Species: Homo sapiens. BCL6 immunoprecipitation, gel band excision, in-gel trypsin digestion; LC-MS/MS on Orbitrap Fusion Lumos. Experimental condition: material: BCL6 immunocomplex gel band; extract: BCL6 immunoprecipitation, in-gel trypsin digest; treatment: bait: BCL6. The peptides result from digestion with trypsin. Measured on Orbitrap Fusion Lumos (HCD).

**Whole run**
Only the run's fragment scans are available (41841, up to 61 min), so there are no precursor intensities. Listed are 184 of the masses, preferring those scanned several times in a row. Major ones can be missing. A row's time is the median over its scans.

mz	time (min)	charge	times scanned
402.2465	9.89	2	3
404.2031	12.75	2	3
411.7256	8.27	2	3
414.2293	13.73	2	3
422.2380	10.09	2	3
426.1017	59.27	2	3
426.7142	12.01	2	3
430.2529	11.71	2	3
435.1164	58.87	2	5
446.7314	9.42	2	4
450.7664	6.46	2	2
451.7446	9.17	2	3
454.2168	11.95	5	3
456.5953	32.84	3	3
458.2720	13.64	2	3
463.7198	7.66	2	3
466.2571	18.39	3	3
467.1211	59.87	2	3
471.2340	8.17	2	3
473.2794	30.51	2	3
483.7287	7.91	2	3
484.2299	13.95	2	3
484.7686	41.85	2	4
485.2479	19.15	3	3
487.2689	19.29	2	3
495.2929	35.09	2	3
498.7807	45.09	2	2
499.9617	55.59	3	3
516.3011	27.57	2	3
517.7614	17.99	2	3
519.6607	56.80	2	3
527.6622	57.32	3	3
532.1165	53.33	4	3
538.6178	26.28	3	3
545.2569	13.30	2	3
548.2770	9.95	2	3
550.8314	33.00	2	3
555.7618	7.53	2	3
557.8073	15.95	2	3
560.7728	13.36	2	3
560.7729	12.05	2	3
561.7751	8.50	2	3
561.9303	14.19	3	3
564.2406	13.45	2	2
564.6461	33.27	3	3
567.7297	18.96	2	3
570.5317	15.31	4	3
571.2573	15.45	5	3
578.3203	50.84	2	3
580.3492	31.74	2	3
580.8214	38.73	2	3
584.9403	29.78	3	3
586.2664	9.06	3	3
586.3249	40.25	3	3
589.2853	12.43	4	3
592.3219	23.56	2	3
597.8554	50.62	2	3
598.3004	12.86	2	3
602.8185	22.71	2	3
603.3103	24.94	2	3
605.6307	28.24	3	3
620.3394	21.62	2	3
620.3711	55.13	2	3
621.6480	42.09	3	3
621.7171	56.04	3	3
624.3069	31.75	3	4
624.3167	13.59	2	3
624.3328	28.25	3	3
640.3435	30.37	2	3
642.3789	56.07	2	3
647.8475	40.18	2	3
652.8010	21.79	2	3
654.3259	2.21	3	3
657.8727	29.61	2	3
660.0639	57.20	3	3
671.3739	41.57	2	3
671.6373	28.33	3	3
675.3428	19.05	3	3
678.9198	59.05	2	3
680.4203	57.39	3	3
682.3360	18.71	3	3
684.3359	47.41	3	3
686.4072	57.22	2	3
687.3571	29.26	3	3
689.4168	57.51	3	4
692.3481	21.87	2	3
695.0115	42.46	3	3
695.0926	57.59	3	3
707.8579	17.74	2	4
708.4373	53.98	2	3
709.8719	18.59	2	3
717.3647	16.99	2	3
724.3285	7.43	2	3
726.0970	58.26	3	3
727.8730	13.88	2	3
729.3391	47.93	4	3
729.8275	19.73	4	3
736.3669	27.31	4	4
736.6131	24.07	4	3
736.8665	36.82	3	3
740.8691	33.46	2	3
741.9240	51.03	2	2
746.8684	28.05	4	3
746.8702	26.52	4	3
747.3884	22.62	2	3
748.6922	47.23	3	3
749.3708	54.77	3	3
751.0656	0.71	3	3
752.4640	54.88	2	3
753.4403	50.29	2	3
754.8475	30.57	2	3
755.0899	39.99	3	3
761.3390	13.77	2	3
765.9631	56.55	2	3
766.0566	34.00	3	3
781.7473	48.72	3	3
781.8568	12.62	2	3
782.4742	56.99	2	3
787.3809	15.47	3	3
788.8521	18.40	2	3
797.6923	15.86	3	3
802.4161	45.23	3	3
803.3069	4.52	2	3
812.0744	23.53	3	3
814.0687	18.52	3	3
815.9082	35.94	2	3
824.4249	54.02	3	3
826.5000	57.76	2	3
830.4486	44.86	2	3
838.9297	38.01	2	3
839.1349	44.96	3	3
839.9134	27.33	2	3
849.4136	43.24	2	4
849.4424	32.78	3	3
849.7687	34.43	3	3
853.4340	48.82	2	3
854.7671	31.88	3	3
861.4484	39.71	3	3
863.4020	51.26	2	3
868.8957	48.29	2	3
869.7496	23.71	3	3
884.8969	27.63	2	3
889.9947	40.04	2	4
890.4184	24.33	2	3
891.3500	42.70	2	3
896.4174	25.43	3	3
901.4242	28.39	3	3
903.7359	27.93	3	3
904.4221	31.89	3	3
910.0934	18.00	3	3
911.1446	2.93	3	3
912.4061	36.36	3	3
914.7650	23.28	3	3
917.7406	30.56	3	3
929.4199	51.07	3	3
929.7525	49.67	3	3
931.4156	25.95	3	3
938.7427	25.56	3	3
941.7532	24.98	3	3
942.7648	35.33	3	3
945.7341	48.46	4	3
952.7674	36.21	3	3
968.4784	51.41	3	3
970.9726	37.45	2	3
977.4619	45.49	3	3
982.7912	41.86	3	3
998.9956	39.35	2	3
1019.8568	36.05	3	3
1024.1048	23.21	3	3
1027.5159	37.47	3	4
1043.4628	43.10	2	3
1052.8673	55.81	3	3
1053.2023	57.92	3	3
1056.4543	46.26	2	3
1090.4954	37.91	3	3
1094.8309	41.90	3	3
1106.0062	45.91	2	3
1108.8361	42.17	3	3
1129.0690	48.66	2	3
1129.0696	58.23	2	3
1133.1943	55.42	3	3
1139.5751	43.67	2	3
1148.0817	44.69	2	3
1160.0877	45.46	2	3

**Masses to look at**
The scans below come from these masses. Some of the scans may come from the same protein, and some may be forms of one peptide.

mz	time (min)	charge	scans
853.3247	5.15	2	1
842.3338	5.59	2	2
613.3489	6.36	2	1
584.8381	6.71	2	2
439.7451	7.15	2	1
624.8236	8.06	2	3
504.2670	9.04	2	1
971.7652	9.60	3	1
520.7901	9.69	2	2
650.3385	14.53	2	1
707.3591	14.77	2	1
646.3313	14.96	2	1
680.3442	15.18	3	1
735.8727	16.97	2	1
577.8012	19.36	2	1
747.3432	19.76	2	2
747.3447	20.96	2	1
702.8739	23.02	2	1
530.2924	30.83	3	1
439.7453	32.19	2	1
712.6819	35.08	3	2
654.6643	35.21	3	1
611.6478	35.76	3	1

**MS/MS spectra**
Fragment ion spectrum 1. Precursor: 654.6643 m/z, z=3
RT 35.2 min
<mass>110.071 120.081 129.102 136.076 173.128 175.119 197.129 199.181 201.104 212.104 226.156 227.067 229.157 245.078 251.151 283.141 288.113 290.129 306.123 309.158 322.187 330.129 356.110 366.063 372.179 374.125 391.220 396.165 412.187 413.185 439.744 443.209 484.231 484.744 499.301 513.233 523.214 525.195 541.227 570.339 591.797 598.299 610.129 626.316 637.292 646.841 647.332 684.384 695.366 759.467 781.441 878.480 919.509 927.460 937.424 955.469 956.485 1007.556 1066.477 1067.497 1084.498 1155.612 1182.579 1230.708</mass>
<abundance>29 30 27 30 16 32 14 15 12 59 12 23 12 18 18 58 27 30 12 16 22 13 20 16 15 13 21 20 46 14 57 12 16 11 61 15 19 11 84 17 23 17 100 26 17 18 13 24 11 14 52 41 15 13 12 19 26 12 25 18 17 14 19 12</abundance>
What it could be:
1. EDEIALHFEPPNAPLNR 99%
From: B-cell lymphoma 6 protein (BCL6, P41182)
Fragment assignments: [(110.071, "Imm-H"), (120.081, "Imm-F"), (175.119, "y1+"), (227.067, "b2-H2O+"), (245.078, "b2+"), (283.141, "internal-PNA"), (309.158, "internal-PPN"), (322.187, "internal-ALH"), (356.110, "b3-H2O+"), (374.125, "b3+"), (391.220, "y7++"), (439.744, "y8++"), (499.301, "y4+"), (570.339, "y5+"), (684.384, "y6+"), (781.441, "y7+"), (878.480, "y8+"), (927.460, "a8+"), (955.469, "b8+"), (1066.477, "b9-H2O+"), (1084.498, "b9+")]

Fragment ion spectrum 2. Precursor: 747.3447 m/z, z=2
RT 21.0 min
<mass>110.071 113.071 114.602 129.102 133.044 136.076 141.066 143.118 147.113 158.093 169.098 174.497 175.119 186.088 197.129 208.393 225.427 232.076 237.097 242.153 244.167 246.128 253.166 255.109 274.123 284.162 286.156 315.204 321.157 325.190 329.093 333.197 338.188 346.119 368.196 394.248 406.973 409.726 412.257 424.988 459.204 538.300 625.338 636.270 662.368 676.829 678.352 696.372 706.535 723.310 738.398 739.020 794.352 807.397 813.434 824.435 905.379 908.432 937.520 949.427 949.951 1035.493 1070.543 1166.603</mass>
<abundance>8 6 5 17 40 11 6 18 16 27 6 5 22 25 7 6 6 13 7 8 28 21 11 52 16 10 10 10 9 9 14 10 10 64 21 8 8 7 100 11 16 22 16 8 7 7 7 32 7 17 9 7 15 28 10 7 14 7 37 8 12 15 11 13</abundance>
What it could be:
1. NAC(+57.02)ILQASGS(+79.97)PPAK 98%
From: B-cell lymphoma 6 protein (BCL6, P41182)
Fragment assignments: [(129.102, "y1-H2O+"), (133.044, "Imm-C(cam)"), (147.113, "y1+"), (158.093, "a2+"), (169.098, "internal-PA"), (186.088, "b2+"), (232.076, "internal-AC(+57.02)"), (242.153, "internal-LQ"), (246.128, "internal-C(+57.02)I-CO"), (274.123, "internal-C(+57.02)I"), (315.204, "y3+"), (329.093, "b3-NH3+"), (346.119, "b3+"), (394.248, "y4-H2O+"), (412.257, "y4+"), (459.204, "b4+"), (538.300, "y6-H3PO4+"), (625.338, "y7-H3PO4+"), (636.270, "y6+"), (696.372, "y8-H3PO4+"), (723.310, "y7+"), (794.352, "y8+"), (824.435, "y9-H3PO4+"), (905.379, "y9-NH3+"), (937.520, "y10-H3PO4+"), (1035.493, "y10+")]

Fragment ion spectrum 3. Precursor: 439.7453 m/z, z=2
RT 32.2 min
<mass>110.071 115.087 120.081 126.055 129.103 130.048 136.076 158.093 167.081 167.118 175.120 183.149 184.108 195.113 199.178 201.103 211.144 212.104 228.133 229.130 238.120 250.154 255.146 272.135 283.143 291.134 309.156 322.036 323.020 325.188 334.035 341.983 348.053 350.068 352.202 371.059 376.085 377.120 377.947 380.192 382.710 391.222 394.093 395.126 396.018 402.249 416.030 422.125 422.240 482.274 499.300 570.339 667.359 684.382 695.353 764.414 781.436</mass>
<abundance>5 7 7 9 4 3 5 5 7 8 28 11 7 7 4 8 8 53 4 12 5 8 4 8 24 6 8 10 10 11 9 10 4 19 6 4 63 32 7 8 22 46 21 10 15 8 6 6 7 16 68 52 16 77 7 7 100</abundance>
Compared with scan 1, this peptide measures about 1083.50 Da lighter. Recurring here: scan 1's y1+, y4+, y5+, y6+, y7+ and y7++.
What it could be:
1. PPNAPLNR 99%
From: B-cell lymphoma 6 protein (BCL6, P41182)
Fragment assignments: [(158.093, "y1-NH3+"), (167.118, "a2+"), (175.120, "y1+"), (183.149, "internal-PL-CO"), (184.108, "internal-PN-CO"), (195.113, "b2+"), (211.144, "internal-PL"), (212.104, "internal-PN"), (250.154, "y4++"), (272.135, "y2-NH3+"), (283.143, "internal-PNA"), (309.156, "b3+"), (325.188, "internal-PLN"), (352.202, "a4+"), (380.192, "b4+"), (382.710, "y7-NH3++"), (391.222, "y7++"), (402.249, "y3+"), (482.274, "y4-NH3+"), (499.300, "y4+"), (570.339, "y5+"), (667.359, "y6-NH3+"), (684.382, "y6+"), (764.414, "y7-NH3+"), (781.436, "y7+")]

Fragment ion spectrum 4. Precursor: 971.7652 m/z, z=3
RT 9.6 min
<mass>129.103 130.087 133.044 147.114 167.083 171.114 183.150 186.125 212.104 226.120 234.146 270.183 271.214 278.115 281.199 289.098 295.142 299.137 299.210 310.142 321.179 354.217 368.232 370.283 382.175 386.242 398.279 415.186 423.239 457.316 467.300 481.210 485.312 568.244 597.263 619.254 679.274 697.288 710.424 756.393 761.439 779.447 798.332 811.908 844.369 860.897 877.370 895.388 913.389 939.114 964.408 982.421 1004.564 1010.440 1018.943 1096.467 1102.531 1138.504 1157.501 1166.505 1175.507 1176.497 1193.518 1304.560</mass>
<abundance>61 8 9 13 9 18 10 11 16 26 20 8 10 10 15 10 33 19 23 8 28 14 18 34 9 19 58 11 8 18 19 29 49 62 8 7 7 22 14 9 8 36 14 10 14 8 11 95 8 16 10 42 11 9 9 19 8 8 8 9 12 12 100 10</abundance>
What it could be:
1. KGLVSPQS(+79.97)PQKSDC(+57.02)QPNSPTESC(+57.02)SSK 98%
From: B-cell lymphoma 6 protein (BCL6, P41182)
Fragment assignments: [(129.103, "y1-H2O+"), (130.087, "y1-NH3+"), (133.044, "Imm-C(cam)"), (147.114, "y1+"), (171.114, "internal-GL"), (186.125, "b2+"), (212.104, "internal-PN"), (226.120, "internal-PQ"), (234.146, "y2+"), (270.183, "internal-GLV"), (271.214, "a3+"), (281.199, "b3-H2O+"), (289.098, "internal-C(+57.02)Q"), (299.137, "internal-PNS"), (299.210, "b3+"), (321.179, "y3+"), (354.217, "internal-PQK"), (370.283, "a4+"), (398.279, "b4+"), (415.186, "internal-SPTE"), (457.316, "a5+"), (467.300, "b5-H2O+"), (481.210, "y4+"), (485.312, "b5+"), (568.244, "y5+"), (597.263, "y11++"), (679.274, "y6-H2O+"), (697.288, "y6+"), (710.424, "b7+"), (779.447, "b8-H3PO4+"), (798.332, "y7+"), (811.908, "b15-H3PO4++"), (860.897, "b15++"), (877.370, "y8-H2O+"), (895.388, "y8+"), (939.114, "precursor-H3PO4+++"), (964.408, "y9-H2O+"), (982.421, "y9+"), (1004.564, "b10-H3PO4+"), (1018.943, "y18++"), (1096.467, "y10+"), (1102.531, "b10+"), (1175.507, "y11-H2O+"), (1176.497, "y11-NH3+"), (1193.518, "y11+"), (1304.560, "y12-NH3+")]

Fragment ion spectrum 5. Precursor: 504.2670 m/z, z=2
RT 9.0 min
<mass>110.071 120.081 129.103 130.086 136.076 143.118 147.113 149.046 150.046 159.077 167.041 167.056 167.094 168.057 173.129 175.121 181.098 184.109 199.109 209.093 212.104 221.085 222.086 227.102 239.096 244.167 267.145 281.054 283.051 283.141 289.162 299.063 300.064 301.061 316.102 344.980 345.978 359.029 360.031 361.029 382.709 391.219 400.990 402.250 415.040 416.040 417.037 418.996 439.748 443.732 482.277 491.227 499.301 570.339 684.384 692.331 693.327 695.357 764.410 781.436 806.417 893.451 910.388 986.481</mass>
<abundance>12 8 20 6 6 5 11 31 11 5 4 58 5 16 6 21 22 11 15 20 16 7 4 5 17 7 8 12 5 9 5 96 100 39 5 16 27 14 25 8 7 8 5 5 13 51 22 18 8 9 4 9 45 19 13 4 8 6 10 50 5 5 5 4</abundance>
Relative to scan 3, the neutral mass is about 129.04 Da heavier. The peaks in common include that scan's y1+, y3+, y4+, y5+, y6+, y7+ and y7++.
What it could be:
1. EPPNAPLNR 99%
From: B-cell lymphoma 6 protein (BCL6, P41182)
Fragment assignments: [(175.121, "y1+"), (199.109, "a2+"), (209.093, "b2-H2O+"), (227.102, "b2+"), (283.141, "internal-PNA"), (289.162, "y2+"), (382.709, "y7-NH3++"), (391.219, "y7++"), (402.250, "y3+"), (439.748, "y8++"), (482.277, "y4-NH3+"), (491.227, "b5-H2O+"), (499.301, "y4+"), (570.339, "y5+"), (684.384, "y6+"), (764.410, "y7-NH3+"), (781.436, "y7+")]

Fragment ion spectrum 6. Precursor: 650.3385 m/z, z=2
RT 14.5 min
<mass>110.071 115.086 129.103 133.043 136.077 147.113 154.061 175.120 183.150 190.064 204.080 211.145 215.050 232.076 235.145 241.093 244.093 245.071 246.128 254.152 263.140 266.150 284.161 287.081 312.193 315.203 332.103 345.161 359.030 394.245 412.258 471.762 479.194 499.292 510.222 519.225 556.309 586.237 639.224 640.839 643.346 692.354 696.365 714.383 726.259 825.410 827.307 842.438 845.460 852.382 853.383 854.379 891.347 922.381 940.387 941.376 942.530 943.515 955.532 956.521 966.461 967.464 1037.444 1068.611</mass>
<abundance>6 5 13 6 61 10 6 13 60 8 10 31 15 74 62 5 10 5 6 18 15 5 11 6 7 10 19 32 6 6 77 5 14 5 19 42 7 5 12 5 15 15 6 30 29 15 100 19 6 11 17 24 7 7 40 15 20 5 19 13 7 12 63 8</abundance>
Compared with scan 2, this peptide measures about 194.01 Da lighter. Shared peaks include that scan's y1+, y3+ and y4+.
What it could be:
1. AC(+57.02)ILQASGSPPAK 99%
From: B-cell lymphoma 6 protein (BCL6, P41182)
Fragment assignments: [(129.103, "y1-H2O+"), (133.043, "Imm-C(cam)"), (147.113, "y1+"), (204.080, "a2+"), (232.076, "b2+"), (266.150, "internal-PPA"), (315.203, "y3+"), (345.161, "b3+"), (394.245, "y4-H2O+"), (412.258, "y4+"), (499.292, "y5+"), (556.309, "y6+"), (643.346, "y7+"), (696.365, "y8-H2O+"), (714.383, "y8+"), (825.410, "y9-NH3+"), (842.438, "y9+"), (955.532, "y10+"), (967.464, "b10-H2O+"), (1068.611, "y11+")]

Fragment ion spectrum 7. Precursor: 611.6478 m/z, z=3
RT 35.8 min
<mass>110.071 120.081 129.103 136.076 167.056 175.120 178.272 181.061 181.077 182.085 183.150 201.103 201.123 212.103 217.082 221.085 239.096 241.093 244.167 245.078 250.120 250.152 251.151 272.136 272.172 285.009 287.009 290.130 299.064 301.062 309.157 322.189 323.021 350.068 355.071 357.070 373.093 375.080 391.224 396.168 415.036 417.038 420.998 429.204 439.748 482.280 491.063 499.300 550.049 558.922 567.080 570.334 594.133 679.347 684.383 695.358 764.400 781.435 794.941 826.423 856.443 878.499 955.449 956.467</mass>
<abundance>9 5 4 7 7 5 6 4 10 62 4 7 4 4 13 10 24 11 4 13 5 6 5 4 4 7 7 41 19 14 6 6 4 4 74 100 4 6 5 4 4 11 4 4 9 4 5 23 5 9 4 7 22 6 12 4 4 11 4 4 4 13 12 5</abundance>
Relative to scan 1, the neutral mass is about 129.05 Da lighter. Shared peaks include that scan's y1+, y4+, y5+, y6+, y7+, y7++, y8+ and y8++. Shifted by that mass: that scan's b3+ to 245.078 (b2+ here), b8+ to 826.423 (b7+ here), b9+ to 955.449 (b8+ here).
What it could be:
1. DEIALHFEPPNAPLNR 99%
From: B-cell lymphoma 6 protein (BCL6, P41182)
Fragment assignments: [(110.071, "Imm-H"), (120.081, "Imm-F"), (175.120, "y1+"), (217.082, "a2+"), (245.078, "b2+"), (250.152, "y4++"), (272.136, "y2-NH3+"), (309.157, "internal-PPN"), (322.189, "internal-ALH"), (391.224, "y7++"), (429.204, "b4+"), (439.748, "y8++"), (482.280, "y4-NH3+"), (499.300, "y4+"), (570.334, "y5+"), (679.347, "b6+"), (684.383, "y6+"), (764.400, "y7-NH3+"), (781.435, "y7+"), (794.941, "y14++"), (826.423, "b7+"), (878.499, "y8+"), (955.449, "b8+")]

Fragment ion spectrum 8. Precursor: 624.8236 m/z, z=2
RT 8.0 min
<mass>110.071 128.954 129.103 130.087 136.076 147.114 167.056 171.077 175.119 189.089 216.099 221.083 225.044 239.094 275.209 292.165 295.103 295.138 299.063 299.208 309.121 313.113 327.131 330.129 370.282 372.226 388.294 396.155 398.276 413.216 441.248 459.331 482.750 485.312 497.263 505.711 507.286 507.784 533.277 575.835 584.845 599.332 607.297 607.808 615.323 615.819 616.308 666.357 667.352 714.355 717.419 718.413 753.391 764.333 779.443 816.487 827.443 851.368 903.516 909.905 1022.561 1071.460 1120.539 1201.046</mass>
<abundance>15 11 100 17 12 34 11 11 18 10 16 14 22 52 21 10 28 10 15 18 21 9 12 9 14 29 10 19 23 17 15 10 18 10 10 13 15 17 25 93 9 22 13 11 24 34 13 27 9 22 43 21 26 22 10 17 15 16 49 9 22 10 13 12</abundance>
Relative to scan 4, this peptide measures about 1664.64 Da lighter. Shared peaks include scan 4's b3+, b4+, b5+ and y1+.
What it could be:
1. KGLVSPQS(+79.97)PQK 99%
From: B-cell lymphoma 6 protein (BCL6, P41182)
Fragment assignments: [(129.103, "y1-H2O+"), (130.087, "y1-NH3+"), (147.114, "y1+"), (299.208, "b3+"), (370.282, "a4+"), (372.226, "y3+"), (398.276, "b4+"), (441.248, "y4-H3PO4+"), (485.312, "b5+"), (575.835, "precursor-H3PO4++"), (615.819, "precursor-H2O++"), (616.308, "precursor-NH3++"), (666.357, "y6-H3PO4+"), (753.391, "y7-H3PO4+"), (764.333, "y6+"), (779.443, "b8-H3PO4+"), (851.368, "y7+"), (1022.561, "y10-H3PO4+"), (1120.539, "y10+")]

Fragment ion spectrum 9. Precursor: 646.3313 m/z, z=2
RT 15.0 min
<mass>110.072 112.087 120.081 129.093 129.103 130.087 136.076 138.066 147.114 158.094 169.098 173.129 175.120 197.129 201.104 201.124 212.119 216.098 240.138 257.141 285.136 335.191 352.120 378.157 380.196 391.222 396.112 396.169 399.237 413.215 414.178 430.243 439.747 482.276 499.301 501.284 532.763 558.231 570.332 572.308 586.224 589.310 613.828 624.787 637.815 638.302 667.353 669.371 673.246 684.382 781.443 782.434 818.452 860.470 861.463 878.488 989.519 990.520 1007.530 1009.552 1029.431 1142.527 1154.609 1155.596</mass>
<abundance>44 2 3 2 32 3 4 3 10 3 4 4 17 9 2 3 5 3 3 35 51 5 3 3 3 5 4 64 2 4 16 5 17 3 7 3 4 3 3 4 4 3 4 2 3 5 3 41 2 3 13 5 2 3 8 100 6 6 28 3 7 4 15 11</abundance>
Against scan 5, the neutral mass is about 284.13 Da heavier. Shared peaks include scan 5's y1+, y4+, y6+, y7++ and y8++.
What it could be:
1. HFEPPNAPLNR 99%
From: B-cell lymphoma 6 protein (BCL6, P41182)
Fragment assignments: [(110.072, "Imm-H"), (112.087, "Imm-R-NH3"), (120.081, "Imm-F"), (158.094, "y1-NH3+"), (169.098, "internal-AP"), (175.120, "y1+"), (257.141, "a2+"), (285.136, "b2+"), (380.196, "internal-PPNA"), (391.222, "y7++"), (396.169, "b3-H2O+"), (414.178, "b3+"), (439.747, "y8++"), (482.276, "y4-NH3+"), (499.301, "y4+"), (637.815, "precursor-NH3++"), (667.353, "y6-NH3+"), (684.382, "y6+"), (861.463, "y8-NH3+"), (878.488, "y8+"), (989.519, "y9-H2O+"), (990.520, "y9-H2O+ M+1"), (1007.530, "y9+"), (1154.609, "y10+")]

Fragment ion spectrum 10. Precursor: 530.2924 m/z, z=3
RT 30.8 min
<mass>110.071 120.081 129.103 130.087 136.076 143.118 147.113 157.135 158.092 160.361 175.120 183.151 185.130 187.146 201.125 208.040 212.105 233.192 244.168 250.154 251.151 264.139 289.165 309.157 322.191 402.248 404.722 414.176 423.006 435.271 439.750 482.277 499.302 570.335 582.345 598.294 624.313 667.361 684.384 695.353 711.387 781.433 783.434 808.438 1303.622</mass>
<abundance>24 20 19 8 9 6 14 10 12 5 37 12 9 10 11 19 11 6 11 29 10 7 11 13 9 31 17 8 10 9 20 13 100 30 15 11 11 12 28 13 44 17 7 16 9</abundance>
Compared with scan 7, this peptide measures about 244.07 Da lighter. The peaks in common include that scan's y1+, y4+, y4++, y5+, y6+, y7+ and y8++. Moved by the same mass: scan 7's b6+ to 435.271 (b4+ here), b7+ to 582.345 (b5+ here), b8+ to 711.387 (b6+ here).
What it could be:
1. IALHFEPPNAPLNR 99%
From: B-cell lymphoma 6 protein (BCL6, P41182)
Fragment assignments: [(110.071, "Imm-H"), (120.081, "Imm-F"), (157.135, "a2+"), (158.092, "y1-NH3+"), (175.120, "y1+"), (185.130, "b2+"), (212.105, "internal-PN"), (250.154, "y4++"), (251.151, "internal-LH"), (289.165, "y2+"), (309.157, "internal-PPN"), (322.191, "internal-ALH"), (402.248, "y3+"), (404.722, "b7++"), (414.176, "internal-HFE"), (435.271, "b4+"), (439.750, "y8++"), (482.277, "y4-NH3+"), (499.302, "y4+"), (570.335, "y5+"), (582.345, "b5+"), (667.361, "y6-NH3+"), (684.384, "y6+"), (711.387, "b6+"), (781.433, "y7+"), (808.438, "b7+")]

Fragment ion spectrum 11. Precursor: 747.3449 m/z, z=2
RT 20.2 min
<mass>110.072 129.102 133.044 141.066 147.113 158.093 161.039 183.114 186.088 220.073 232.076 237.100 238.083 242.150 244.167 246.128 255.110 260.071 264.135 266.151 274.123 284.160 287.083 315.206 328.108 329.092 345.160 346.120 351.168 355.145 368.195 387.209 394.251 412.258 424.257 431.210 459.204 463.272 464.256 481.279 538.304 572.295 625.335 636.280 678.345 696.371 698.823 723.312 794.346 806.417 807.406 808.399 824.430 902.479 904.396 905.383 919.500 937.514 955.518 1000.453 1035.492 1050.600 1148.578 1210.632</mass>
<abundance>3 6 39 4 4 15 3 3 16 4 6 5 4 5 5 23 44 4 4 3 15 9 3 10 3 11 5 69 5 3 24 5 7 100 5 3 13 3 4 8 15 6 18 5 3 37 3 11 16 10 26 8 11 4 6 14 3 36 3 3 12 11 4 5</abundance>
Same precursor as scan 2. Recurring here: scan 2's b4+, y1+, y3+, y4+, y6+, y7+, y8+ and y10+.
What it could be:
1. NAC(+57.02)ILQASGS(+79.97)PPAK 99%
From: B-cell lymphoma 6 protein (BCL6, P41182)
Fragment assignments: [(129.102, "y1-H2O+"), (133.044, "Imm-C(cam)"), (147.113, "y1+"), (158.093, "a2+"), (186.088, "b2+"), (232.076, "internal-AC(+57.02)"), (242.150, "internal-LQ"), (246.128, "internal-C(+57.02)I-CO"), (266.151, "internal-PPA"), (274.123, "internal-C(+57.02)I"), (315.206, "y3+"), (328.108, "b3-H2O+"), (329.092, "b3-NH3+"), (345.160, "internal-AC(+57.02)I"), (346.120, "b3+"), (387.209, "internal-C(+57.02)IL"), (412.258, "y4+"), (431.210, "a4+"), (459.204, "b4+"), (481.279, "y5-H3PO4+"), (538.304, "y6-H3PO4+"), (572.295, "b5+"), (625.335, "y7-H3PO4+"), (636.280, "y6+"), (696.371, "y8-H3PO4+"), (723.312, "y7+"), (794.346, "y8+"), (824.430, "y9-H3PO4+"), (904.396, "y9-H2O+"), (905.383, "y9-NH3+"), (937.514, "y10-H3PO4+"), (1035.492, "y10+"), (1050.600, "y11-H3PO4+"), (1148.578, "y11+"), (1210.632, "y12-H3PO4+")]

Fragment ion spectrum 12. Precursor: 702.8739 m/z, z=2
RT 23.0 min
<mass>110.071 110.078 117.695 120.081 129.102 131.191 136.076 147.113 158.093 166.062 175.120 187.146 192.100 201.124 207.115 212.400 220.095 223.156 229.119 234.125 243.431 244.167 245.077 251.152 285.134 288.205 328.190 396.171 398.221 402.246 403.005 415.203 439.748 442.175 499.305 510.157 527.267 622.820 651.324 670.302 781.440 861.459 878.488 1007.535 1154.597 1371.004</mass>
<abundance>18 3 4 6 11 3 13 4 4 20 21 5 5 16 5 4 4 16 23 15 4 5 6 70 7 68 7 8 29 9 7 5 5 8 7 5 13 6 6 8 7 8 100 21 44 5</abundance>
Against scan 9, the neutral mass is about 113.09 Da heavier. The peaks in common include scan 9's y1+, y4+, y8+, y8++, y9+ and y10+. Moved by the same mass: scan 9's b2+ to 398.221 (b3+ here), b3+ to 527.267 (b4+ here).
What it could be:
1. LHFEPPNAPLNR 99%
From: B-cell lymphoma 6 protein (BCL6, P41182)
Fragment assignments: [(110.071, "Imm-H"), (120.081, "Imm-F"), (158.093, "y1-NH3+"), (175.120, "y1+"), (223.156, "a2+"), (251.152, "b2+"), (285.134, "internal-HF"), (398.221, "b3+"), (402.246, "y3+"), (439.748, "y8++"), (499.305, "y4+"), (527.267, "b4+"), (781.440, "y7+"), (861.459, "y8-NH3+"), (878.488, "y8+"), (1007.535, "y9+"), (1154.597, "y10+")]

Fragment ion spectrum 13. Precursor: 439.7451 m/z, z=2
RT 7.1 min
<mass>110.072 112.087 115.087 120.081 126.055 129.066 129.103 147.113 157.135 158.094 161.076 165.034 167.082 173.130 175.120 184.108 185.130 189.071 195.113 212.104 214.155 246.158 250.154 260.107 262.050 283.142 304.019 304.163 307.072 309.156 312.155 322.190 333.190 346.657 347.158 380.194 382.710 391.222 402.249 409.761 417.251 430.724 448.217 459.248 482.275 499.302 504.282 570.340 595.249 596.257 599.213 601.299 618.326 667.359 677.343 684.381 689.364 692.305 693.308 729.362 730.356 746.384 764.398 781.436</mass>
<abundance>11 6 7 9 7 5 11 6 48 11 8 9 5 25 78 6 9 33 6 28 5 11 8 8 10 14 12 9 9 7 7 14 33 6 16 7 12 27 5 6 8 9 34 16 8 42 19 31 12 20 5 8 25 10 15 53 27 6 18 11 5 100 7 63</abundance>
The same precursor as scan 3, but 25 min earlier. The peaks in common include scan 3's y1+, y3+, y4+, y4++, y5+, y6+, y7+ and y7++.
What it could be:
1. PPNAPLNR 99%
From: B-cell lymphoma 6 protein (BCL6, P41182)
Fragment assignments: [(112.087, "Imm-R-NH3"), (158.094, "y1-NH3+"), (175.120, "y1+"), (195.113, "b2+"), (250.154, "y4++"), (283.142, "internal-PNA"), (309.156, "b3+"), (380.194, "b4+"), (382.710, "y7-NH3++"), (391.222, "y7++"), (402.249, "y3+"), (482.275, "y4-NH3+"), (499.302, "y4+"), (570.340, "y5+"), (667.359, "y6-NH3+"), (684.381, "y6+"), (781.436, "y7+")]

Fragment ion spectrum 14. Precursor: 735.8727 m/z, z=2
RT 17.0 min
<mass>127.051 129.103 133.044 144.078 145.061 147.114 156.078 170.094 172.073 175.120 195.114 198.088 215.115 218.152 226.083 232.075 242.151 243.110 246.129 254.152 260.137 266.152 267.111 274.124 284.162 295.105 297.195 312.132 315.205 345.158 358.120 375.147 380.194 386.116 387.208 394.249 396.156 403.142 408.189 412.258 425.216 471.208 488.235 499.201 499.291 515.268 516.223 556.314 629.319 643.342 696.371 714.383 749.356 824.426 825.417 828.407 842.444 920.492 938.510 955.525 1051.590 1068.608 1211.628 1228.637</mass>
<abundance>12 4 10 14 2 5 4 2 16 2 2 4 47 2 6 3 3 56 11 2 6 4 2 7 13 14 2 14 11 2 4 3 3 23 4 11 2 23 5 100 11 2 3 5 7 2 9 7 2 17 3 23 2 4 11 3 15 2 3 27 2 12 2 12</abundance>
Compared with scan 2, the neutral mass is about 22.94 Da lighter. Shared peaks include scan 2's y1+, y3+ and y4+.
What it could be:
1. (+57.02)-NAC(+57.02)ILQASGSPPAK 80%
2. something else 20%
From: B-cell lymphoma 6 protein (BCL6, P41182), if the peptide is right
Fragment assignments: [(127.051, "internal-SG-H2O"), (129.103, "y1-H2O+"), (133.044, "Imm-C(cam)"), (144.078, "a1+"), (145.061, "internal-SG"), (147.114, "y1+"), (172.073, "b1+"), (195.114, "internal-PP"), (215.115, "a2+"), (218.152, "y2+"), (226.083, "b2-NH3+"), (232.075, "internal-AC(+57.02)"), (242.151, "internal-LQ"), (243.110, "b2+"), (246.129, "internal-C(+57.02)I-CO"), (266.152, "internal-PPA"), (274.124, "internal-C(+57.02)I"), (297.195, "y3-H2O+"), (315.205, "y3+"), (345.158, "internal-AC(+57.02)I"), (375.147, "a3+"), (386.116, "b3-NH3+"), (387.208, "internal-C(+57.02)IL"), (394.249, "y4-H2O+"), (403.142, "b3+"), (412.258, "y4+"), (488.235, "a4+"), (499.201, "b4-NH3+"), (499.291, "y5+"), (515.268, "internal-C(+57.02)ILQ"), (516.223, "b4+"), (556.314, "y6+"), (629.319, "b5+"), (643.342, "y7+"), (696.371, "y8-H2O+"), (714.383, "y8+"), (824.426, "y9-H2O+"), (825.417, "y9-NH3+"), (828.407, "b7+"), (842.444, "y9+"), (938.510, "y10-NH3+"), (955.525, "y10+"), (1051.590, "y11-NH3+"), (1068.608, "y11+"), (1211.628, "y12-NH3+"), (1228.637, "y12+")]

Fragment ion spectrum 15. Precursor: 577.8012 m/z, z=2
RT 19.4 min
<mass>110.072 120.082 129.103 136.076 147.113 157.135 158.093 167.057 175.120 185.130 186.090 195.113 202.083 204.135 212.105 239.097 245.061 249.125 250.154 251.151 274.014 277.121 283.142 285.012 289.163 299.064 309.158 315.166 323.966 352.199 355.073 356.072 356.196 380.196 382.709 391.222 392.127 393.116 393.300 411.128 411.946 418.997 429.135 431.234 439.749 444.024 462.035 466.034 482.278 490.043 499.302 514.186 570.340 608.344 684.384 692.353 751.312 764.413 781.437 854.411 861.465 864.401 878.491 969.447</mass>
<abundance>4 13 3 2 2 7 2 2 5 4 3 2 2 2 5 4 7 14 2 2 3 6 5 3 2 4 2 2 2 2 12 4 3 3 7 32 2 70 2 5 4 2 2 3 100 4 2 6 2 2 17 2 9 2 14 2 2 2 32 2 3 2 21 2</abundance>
Compared with scan 9, this peptide measures about 137.06 Da lighter. Shared peaks include that scan's y1+, y4+, y6+, y7++, y8+ and y8++. Moved by the same mass: scan 9's b3+ to 277.121 (b2+ here).
What it could be:
1. FEPPNAPLNR 99%
From: B-cell lymphoma 6 protein (BCL6, P41182)
Fragment assignments: [(120.082, "Imm-F"), (158.093, "y1-NH3+"), (175.120, "y1+"), (186.090, "internal-NA"), (195.113, "internal-PP"), (212.105, "internal-PN"), (249.125, "a2+"), (277.121, "b2+"), (283.142, "internal-PNA"), (289.163, "y2+"), (309.158, "internal-PPN"), (380.196, "internal-PPNA"), (382.709, "y7-NH3++"), (391.222, "y7++"), (431.234, "y8-NH3++"), (439.749, "y8++"), (482.278, "y4-NH3+"), (499.302, "y4+"), (570.340, "y5+"), (684.384, "y6+"), (764.413, "y7-NH3+"), (781.437, "y7+"), (861.465, "y8-NH3+"), (878.491, "y8+")]

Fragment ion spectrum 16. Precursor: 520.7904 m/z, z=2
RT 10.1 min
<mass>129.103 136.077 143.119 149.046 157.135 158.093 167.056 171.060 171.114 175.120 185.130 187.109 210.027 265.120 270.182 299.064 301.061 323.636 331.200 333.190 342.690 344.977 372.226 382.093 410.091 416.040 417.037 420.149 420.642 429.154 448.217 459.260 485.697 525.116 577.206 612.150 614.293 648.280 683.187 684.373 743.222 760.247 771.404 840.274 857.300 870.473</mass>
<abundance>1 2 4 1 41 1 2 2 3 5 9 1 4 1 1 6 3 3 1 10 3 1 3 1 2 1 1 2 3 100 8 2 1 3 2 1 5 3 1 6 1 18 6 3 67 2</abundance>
What it could be:
1. GLVSPQSPQK 90%
From: B-cell lymphoma 6 protein (BCL6, P41182)
Fragment assignments: [(129.103, "y1-H2O+"), (143.119, "a2+"), (171.114, "b2+"), (270.182, "b3+"), (342.690, "y6++"), (372.226, "y3+"), (459.260, "y4+"), (684.373, "y6+"), (771.404, "y7+"), (870.473, "y8+")]

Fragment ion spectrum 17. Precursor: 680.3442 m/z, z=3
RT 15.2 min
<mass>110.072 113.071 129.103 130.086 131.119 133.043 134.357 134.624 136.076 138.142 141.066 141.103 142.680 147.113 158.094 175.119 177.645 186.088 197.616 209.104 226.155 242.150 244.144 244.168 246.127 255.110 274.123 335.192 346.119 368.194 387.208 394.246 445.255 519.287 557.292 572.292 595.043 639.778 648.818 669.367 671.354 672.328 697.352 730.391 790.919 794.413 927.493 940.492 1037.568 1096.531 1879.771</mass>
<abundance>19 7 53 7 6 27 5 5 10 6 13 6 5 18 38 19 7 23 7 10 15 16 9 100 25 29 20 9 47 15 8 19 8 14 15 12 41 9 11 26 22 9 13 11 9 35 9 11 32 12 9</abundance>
Compared with scan 11, this peptide measures about 545.34 Da heavier. Shared peaks include that scan's b2+, b3+, b5+ and y1+.
What it could be:
1. NAC(+57.02)ILQASGSPPAKSPTDPK 90%
From: B-cell lymphoma 6 protein (BCL6, P41182)
Fragment assignments: [(129.103, "y1-H2O+"), (130.086, "y1-NH3+"), (133.043, "Imm-C(cam)"), (147.113, "y1+"), (158.094, "a2+"), (186.088, "b2+"), (226.155, "y2-H2O+"), (244.168, "y2+"), (346.119, "b3+"), (387.208, "internal-C(+57.02)IL"), (394.246, "internal-PPAK"), (519.287, "y10++"), (557.292, "y5+"), (572.292, "b5+"), (790.919, "y16++"), (927.493, "y18++"), (1037.568, "y10+")]

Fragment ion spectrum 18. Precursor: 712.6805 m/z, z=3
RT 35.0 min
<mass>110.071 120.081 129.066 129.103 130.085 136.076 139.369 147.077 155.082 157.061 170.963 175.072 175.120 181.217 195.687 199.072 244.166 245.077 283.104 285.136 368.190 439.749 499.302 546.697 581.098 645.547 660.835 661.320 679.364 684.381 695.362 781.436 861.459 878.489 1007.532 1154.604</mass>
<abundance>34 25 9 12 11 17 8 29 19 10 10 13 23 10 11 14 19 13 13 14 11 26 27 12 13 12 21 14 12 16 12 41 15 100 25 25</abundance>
Against scan 1, the neutral mass is about 174.05 Da heavier. Recurring here: scan 1's y1+, y4+, y6+, y7+, y8+ and y8++.
What it could be:
1. SSEDEIALHFEPPNAPLNR 90%
From: B-cell lymphoma 6 protein (BCL6, P41182)
Fragment assignments: [(110.071, "Imm-H"), (120.081, "Imm-F"), (147.077, "a2+"), (157.061, "b2-H2O+"), (175.072, "b2+"), (175.120, "y1+"), (245.077, "internal-ED"), (285.136, "internal-HF"), (439.749, "y8++"), (499.302, "y4+"), (684.381, "y6+"), (781.436, "y7+"), (861.459, "y8-NH3+"), (878.489, "y8+"), (1007.532, "y9+"), (1154.604, "y10+")]

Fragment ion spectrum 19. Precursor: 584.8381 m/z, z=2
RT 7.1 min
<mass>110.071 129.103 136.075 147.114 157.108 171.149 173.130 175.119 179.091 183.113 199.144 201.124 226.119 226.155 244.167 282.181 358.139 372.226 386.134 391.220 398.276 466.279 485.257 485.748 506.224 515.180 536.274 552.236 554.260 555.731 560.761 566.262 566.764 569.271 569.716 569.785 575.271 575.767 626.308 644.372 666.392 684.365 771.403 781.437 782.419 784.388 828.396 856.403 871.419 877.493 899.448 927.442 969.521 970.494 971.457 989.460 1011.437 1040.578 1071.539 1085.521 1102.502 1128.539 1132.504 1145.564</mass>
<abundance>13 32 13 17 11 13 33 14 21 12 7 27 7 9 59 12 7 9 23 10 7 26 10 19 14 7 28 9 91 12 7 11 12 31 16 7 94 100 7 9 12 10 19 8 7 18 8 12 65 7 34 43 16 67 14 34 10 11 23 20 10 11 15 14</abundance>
Compared with scan 8, the neutral mass is about 79.97 Da lighter. Recurring here: that scan's b4+, y1+ and y3+. Shifted by that mass: that scan's y6+ to 684.365, y7+ to 771.403, y10+ to 1040.578.
What it could be:
1. KGLVSPQSPQK 80%
2. KGLVSPQSQPK 10%
These differ by one swap of neighbours.
From: B-cell lymphoma 6 protein (BCL6, P41182), if the peptide is right
Fragment assignments (top candidate): [(129.103, "y1-H2O+"), (147.114, "y1+"), (282.181, "b3-NH3+"), (372.226, "y3+"), (398.276, "b4+"), (684.365, "y6+"), (771.403, "y7+"), (1040.578, "y10+")]

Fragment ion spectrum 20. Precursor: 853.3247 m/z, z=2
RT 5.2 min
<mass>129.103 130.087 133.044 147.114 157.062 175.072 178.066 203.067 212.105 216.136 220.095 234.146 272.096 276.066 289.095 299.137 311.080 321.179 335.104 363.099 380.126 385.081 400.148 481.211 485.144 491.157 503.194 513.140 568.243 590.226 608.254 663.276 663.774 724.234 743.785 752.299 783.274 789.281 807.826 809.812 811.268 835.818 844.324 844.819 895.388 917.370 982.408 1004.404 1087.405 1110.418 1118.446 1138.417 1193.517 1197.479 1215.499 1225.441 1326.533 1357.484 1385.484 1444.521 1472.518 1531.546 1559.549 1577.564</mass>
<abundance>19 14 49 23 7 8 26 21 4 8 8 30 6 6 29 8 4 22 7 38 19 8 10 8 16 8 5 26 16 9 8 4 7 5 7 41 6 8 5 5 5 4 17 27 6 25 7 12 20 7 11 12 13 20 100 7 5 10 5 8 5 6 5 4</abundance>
Compared with scan 4, the neutral mass is about 1207.64 Da lighter. The peaks in common include scan 4's y1+, y2+, y3+, y4+ and y5+.
What it could be:
1. SDC(+57.02)QPNSPTESC(+57.02)SSK, carrying a sodium ion in place of a proton (+21.982 Da) at an undetermined site 90%
From: B-cell lymphoma 6 protein (BCL6, P41182)
Fragment assignments: [(129.103, "y1-H2O+"), (130.087, "y1-NH3+"), (133.044, "Imm-C(cam)"), (147.114, "y1+"), (175.072, "a2+"), (203.067, "b2+"), (212.105, "internal-PN"), (216.136, "y2-H2O+"), (234.146, "y2+"), (276.066, "internal-DC(+57.02)"), (299.137, "internal-PNS"), (321.179, "y3+"), (335.104, "a3+"), (363.099, "b3+"), (481.211, "y4+"), (491.157, "b4+"), (568.243, "y5+"), (608.254, "y11++"), (663.276, "y12-H2O++"), (663.774, "y12-NH3++"), (743.785, "y13-NH3++"), (752.299, "y13++"), (789.281, "b7+"), (809.812, "y14++"), (844.324, "precursor-H2O++"), (844.819, "precursor-NH3++"), (917.370, "y8+"), (1004.404, "y9+"), (1110.418, "a10+"), (1118.446, "y10+"), (1138.417, "b10+"), (1197.479, "y11-H2O+"), (1215.499, "y11+"), (1225.441, "b11+"), (1326.533, "y12-NH3+"), (1357.484, "a12+"), (1385.484, "b12+"), (1444.521, "a13+"), (1472.518, "b13+"), (1531.546, "a14+"), (1559.549, "b14+")]

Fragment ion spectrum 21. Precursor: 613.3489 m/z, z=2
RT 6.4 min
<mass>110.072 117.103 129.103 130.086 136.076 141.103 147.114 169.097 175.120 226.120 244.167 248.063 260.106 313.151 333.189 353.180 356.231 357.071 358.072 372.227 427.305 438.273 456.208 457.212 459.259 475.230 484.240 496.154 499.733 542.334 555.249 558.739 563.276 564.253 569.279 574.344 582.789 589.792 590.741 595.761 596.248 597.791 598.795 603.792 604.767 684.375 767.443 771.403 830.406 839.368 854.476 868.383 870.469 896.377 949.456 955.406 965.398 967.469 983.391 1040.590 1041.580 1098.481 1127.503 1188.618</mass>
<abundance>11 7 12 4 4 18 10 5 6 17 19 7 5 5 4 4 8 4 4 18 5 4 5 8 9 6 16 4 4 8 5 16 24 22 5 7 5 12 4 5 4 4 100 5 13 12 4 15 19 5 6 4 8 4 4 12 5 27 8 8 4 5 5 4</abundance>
Relative to scan 16, this peptide measures about 185.12 Da heavier. The peaks in common include that scan's y3+, y4+, y6+, y7+ and y8+. Moved by the same mass: scan 16's b2+ to 356.231 (b3+ here).
What it could be:
1. (+57.02)-KGLVSPQSPQK 55%
2. K(+57.02)GLVSPQSPQK 15%
3. something else 30%
Positional isomers that this scan does not fully resolve.
From: B-cell lymphoma 6 protein (BCL6, P41182), if the peptide is right
Fragment assignments (top candidate): [(129.103, "y1-H2O+"), (130.086, "y1-NH3+"), (147.114, "y1+"), (226.120, "b2-NH3+"), (313.151, "internal-SPQ"), (356.231, "b3+"), (372.227, "y3+"), (438.273, "b4-NH3+"), (459.259, "y4+"), (542.334, "b5+"), (684.375, "y6+"), (767.443, "b7+"), (771.403, "y7+"), (854.476, "b8+"), (870.469, "y8+"), (1040.590, "y10+")]

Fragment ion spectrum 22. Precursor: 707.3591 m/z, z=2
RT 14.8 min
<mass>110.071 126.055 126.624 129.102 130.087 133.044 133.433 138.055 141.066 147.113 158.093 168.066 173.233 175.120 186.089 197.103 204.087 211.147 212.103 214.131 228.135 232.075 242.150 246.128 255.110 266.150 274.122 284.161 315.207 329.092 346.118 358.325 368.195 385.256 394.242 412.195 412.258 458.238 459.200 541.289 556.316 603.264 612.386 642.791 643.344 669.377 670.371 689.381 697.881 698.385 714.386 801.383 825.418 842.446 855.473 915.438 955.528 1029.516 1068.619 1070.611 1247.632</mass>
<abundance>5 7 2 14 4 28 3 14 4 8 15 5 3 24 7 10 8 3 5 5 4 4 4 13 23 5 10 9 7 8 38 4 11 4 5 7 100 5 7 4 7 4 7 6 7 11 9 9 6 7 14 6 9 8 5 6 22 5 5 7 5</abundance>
Relative to scan 2, the neutral mass is about 79.97 Da lighter. The peaks in common include scan 2's b2+, b3+, b4+, y1+, y3+ and y4+. Moved by the same mass: scan 2's y7+ to 643.344, y8+ to 714.386, y10+ to 955.528.
What it could be:
1. NAC(+57.02)ILQASGSPPAK 99%
From: B-cell lymphoma 6 protein (BCL6, P41182)
Fragment assignments: [(129.102, "y1-H2O+"), (130.087, "y1-NH3+"), (133.044, "Imm-C(cam)"), (147.113, "y1+"), (158.093, "a2+"), (186.089, "b2+"), (232.075, "internal-AC(+57.02)"), (242.150, "internal-LQ"), (246.128, "internal-C(+57.02)I-CO"), (266.150, "internal-PPA"), (274.122, "internal-C(+57.02)I"), (315.207, "y3+"), (329.092, "b3-NH3+"), (346.118, "b3+"), (412.258, "y4+"), (459.200, "b4+"), (556.316, "y6+"), (643.344, "y7+"), (714.386, "y8+"), (825.418, "y9-NH3+"), (842.446, "y9+"), (915.438, "b9+"), (955.528, "y10+"), (1068.619, "y11+")]

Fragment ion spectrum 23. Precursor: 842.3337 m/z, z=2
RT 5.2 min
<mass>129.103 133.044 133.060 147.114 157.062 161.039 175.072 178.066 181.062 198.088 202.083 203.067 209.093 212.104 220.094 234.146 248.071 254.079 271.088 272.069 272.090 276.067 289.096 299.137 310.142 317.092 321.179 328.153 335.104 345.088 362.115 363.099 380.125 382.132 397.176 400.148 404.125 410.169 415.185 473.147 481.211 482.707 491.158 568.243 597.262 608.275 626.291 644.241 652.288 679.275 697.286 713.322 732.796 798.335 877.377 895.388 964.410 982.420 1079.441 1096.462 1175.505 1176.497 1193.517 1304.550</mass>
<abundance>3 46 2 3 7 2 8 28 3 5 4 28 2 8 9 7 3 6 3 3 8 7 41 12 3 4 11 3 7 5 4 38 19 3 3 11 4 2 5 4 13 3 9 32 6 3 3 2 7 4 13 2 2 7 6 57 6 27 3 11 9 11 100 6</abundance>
Relative to scan 20, this peptide measures about 21.98 Da lighter. Shared peaks include scan 20's b2+, b3+, b4+, y1+, y2+, y3+, y4+ and y5+. Shifted by that mass, divided by the ion's charge: that scan's y8+ to 895.388, y9+ to 982.420, y10+ to 1096.462, y11+ to 1193.517, y11++ to 597.262.
What it could be:
1. SDC(+57.02)QPNSPTESC(+57.02)SSK 99%
From: B-cell lymphoma 6 protein (BCL6, P41182)
Fragment assignments: [(129.103, "y1-H2O+"), (133.044, "Imm-C(cam)"), (147.114, "y1+"), (175.072, "a2+"), (202.083, "internal-NS"), (203.067, "b2+"), (212.104, "internal-PN"), (234.146, "y2+"), (248.071, "internal-SC(+57.02)"), (276.067, "internal-DC(+57.02)"), (289.096, "internal-C(+57.02)Q"), (299.137, "internal-PNS"), (310.142, "internal-PTE-H2O"), (321.179, "y3+"), (328.153, "internal-PTE"), (335.104, "a3+"), (345.088, "b3-H2O+"), (363.099, "b3+"), (404.125, "internal-DC(+57.02)Q"), (415.185, "internal-SPTE"), (473.147, "b4-H2O+"), (481.211, "y4+"), (482.707, "y9-H2O++"), (491.158, "b4+"), (568.243, "y5+"), (597.262, "y11++"), (652.288, "y12-H2O++"), (679.275, "y6-H2O+"), (697.286, "y6+"), (732.796, "y13-NH3++"), (798.335, "y7+"), (877.377, "y8-H2O+"), (895.388, "y8+"), (964.410, "y9-H2O+"), (982.420, "y9+"), (1079.441, "y10-NH3+"), (1096.462, "y10+"), (1175.505, "y11-H2O+"), (1176.497, "y11-NH3+"), (1193.517, "y11+"), (1304.550, "y12-NH3+")]

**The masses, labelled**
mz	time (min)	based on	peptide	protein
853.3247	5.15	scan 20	SDC(+57.02)QPNSPTESC(+57.02)SSK and a sodium ion in place of a proton (+21.982 Da), position not fixed by the fragments	BCL6
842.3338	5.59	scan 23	SDC(+57.02)QPNSPTESC(+57.02)SSK	BCL6
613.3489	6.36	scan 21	(+57.02)-KGLVSPQSPQK (uncertain)	BCL6, if the peptide is right
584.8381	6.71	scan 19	KGLVSPQSPQK (uncertain)	BCL6, if the peptide is right
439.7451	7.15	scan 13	PPNAPLNR	BCL6
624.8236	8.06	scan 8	KGLVSPQS(+79.97)PQK	BCL6
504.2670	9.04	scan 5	EPPNAPLNR	BCL6
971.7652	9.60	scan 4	KGLVSPQS(+79.97)PQKSDC(+57.02)QPNSPTESC(+57.02)SSK	BCL6
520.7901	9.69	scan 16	GLVSPQSPQK	BCL6
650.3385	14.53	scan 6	AC(+57.02)ILQASGSPPAK	BCL6
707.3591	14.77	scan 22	NAC(+57.02)ILQASGSPPAK	BCL6
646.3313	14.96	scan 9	HFEPPNAPLNR	BCL6
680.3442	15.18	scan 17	NAC(+57.02)ILQASGSPPAKSPTDPK	BCL6
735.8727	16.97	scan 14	(+57.02)-NAC(+57.02)ILQASGSPPAK (uncertain)	BCL6, if the peptide is right
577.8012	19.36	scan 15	FEPPNAPLNR	BCL6
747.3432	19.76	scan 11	NAC(+57.02)ILQASGS(+79.97)PPAK	BCL6
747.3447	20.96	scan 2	NAC(+57.02)ILQASGS(+79.97)PPAK	BCL6
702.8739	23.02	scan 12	LHFEPPNAPLNR	BCL6
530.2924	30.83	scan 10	IALHFEPPNAPLNR	BCL6
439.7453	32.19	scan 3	PPNAPLNR	BCL6
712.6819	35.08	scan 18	SSEDEIALHFEPPNAPLNR	BCL6
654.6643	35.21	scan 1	EDEIALHFEPPNAPLNR	BCL6
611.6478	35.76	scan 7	DEIALHFEPPNAPLNR	BCL6

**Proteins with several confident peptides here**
- Scans 1, 2, 3, 4, 5, 6, 7, 8, 9, 10, 11, 12, 13, 15, 16, 17, 18, 20, 22 and 23: 16 peptides of B-cell lymphoma 6 protein (BCL6, P41182). These scans cover residues 307-371 of its 706 residues. Scans 14, 19 and 21 may belong here too.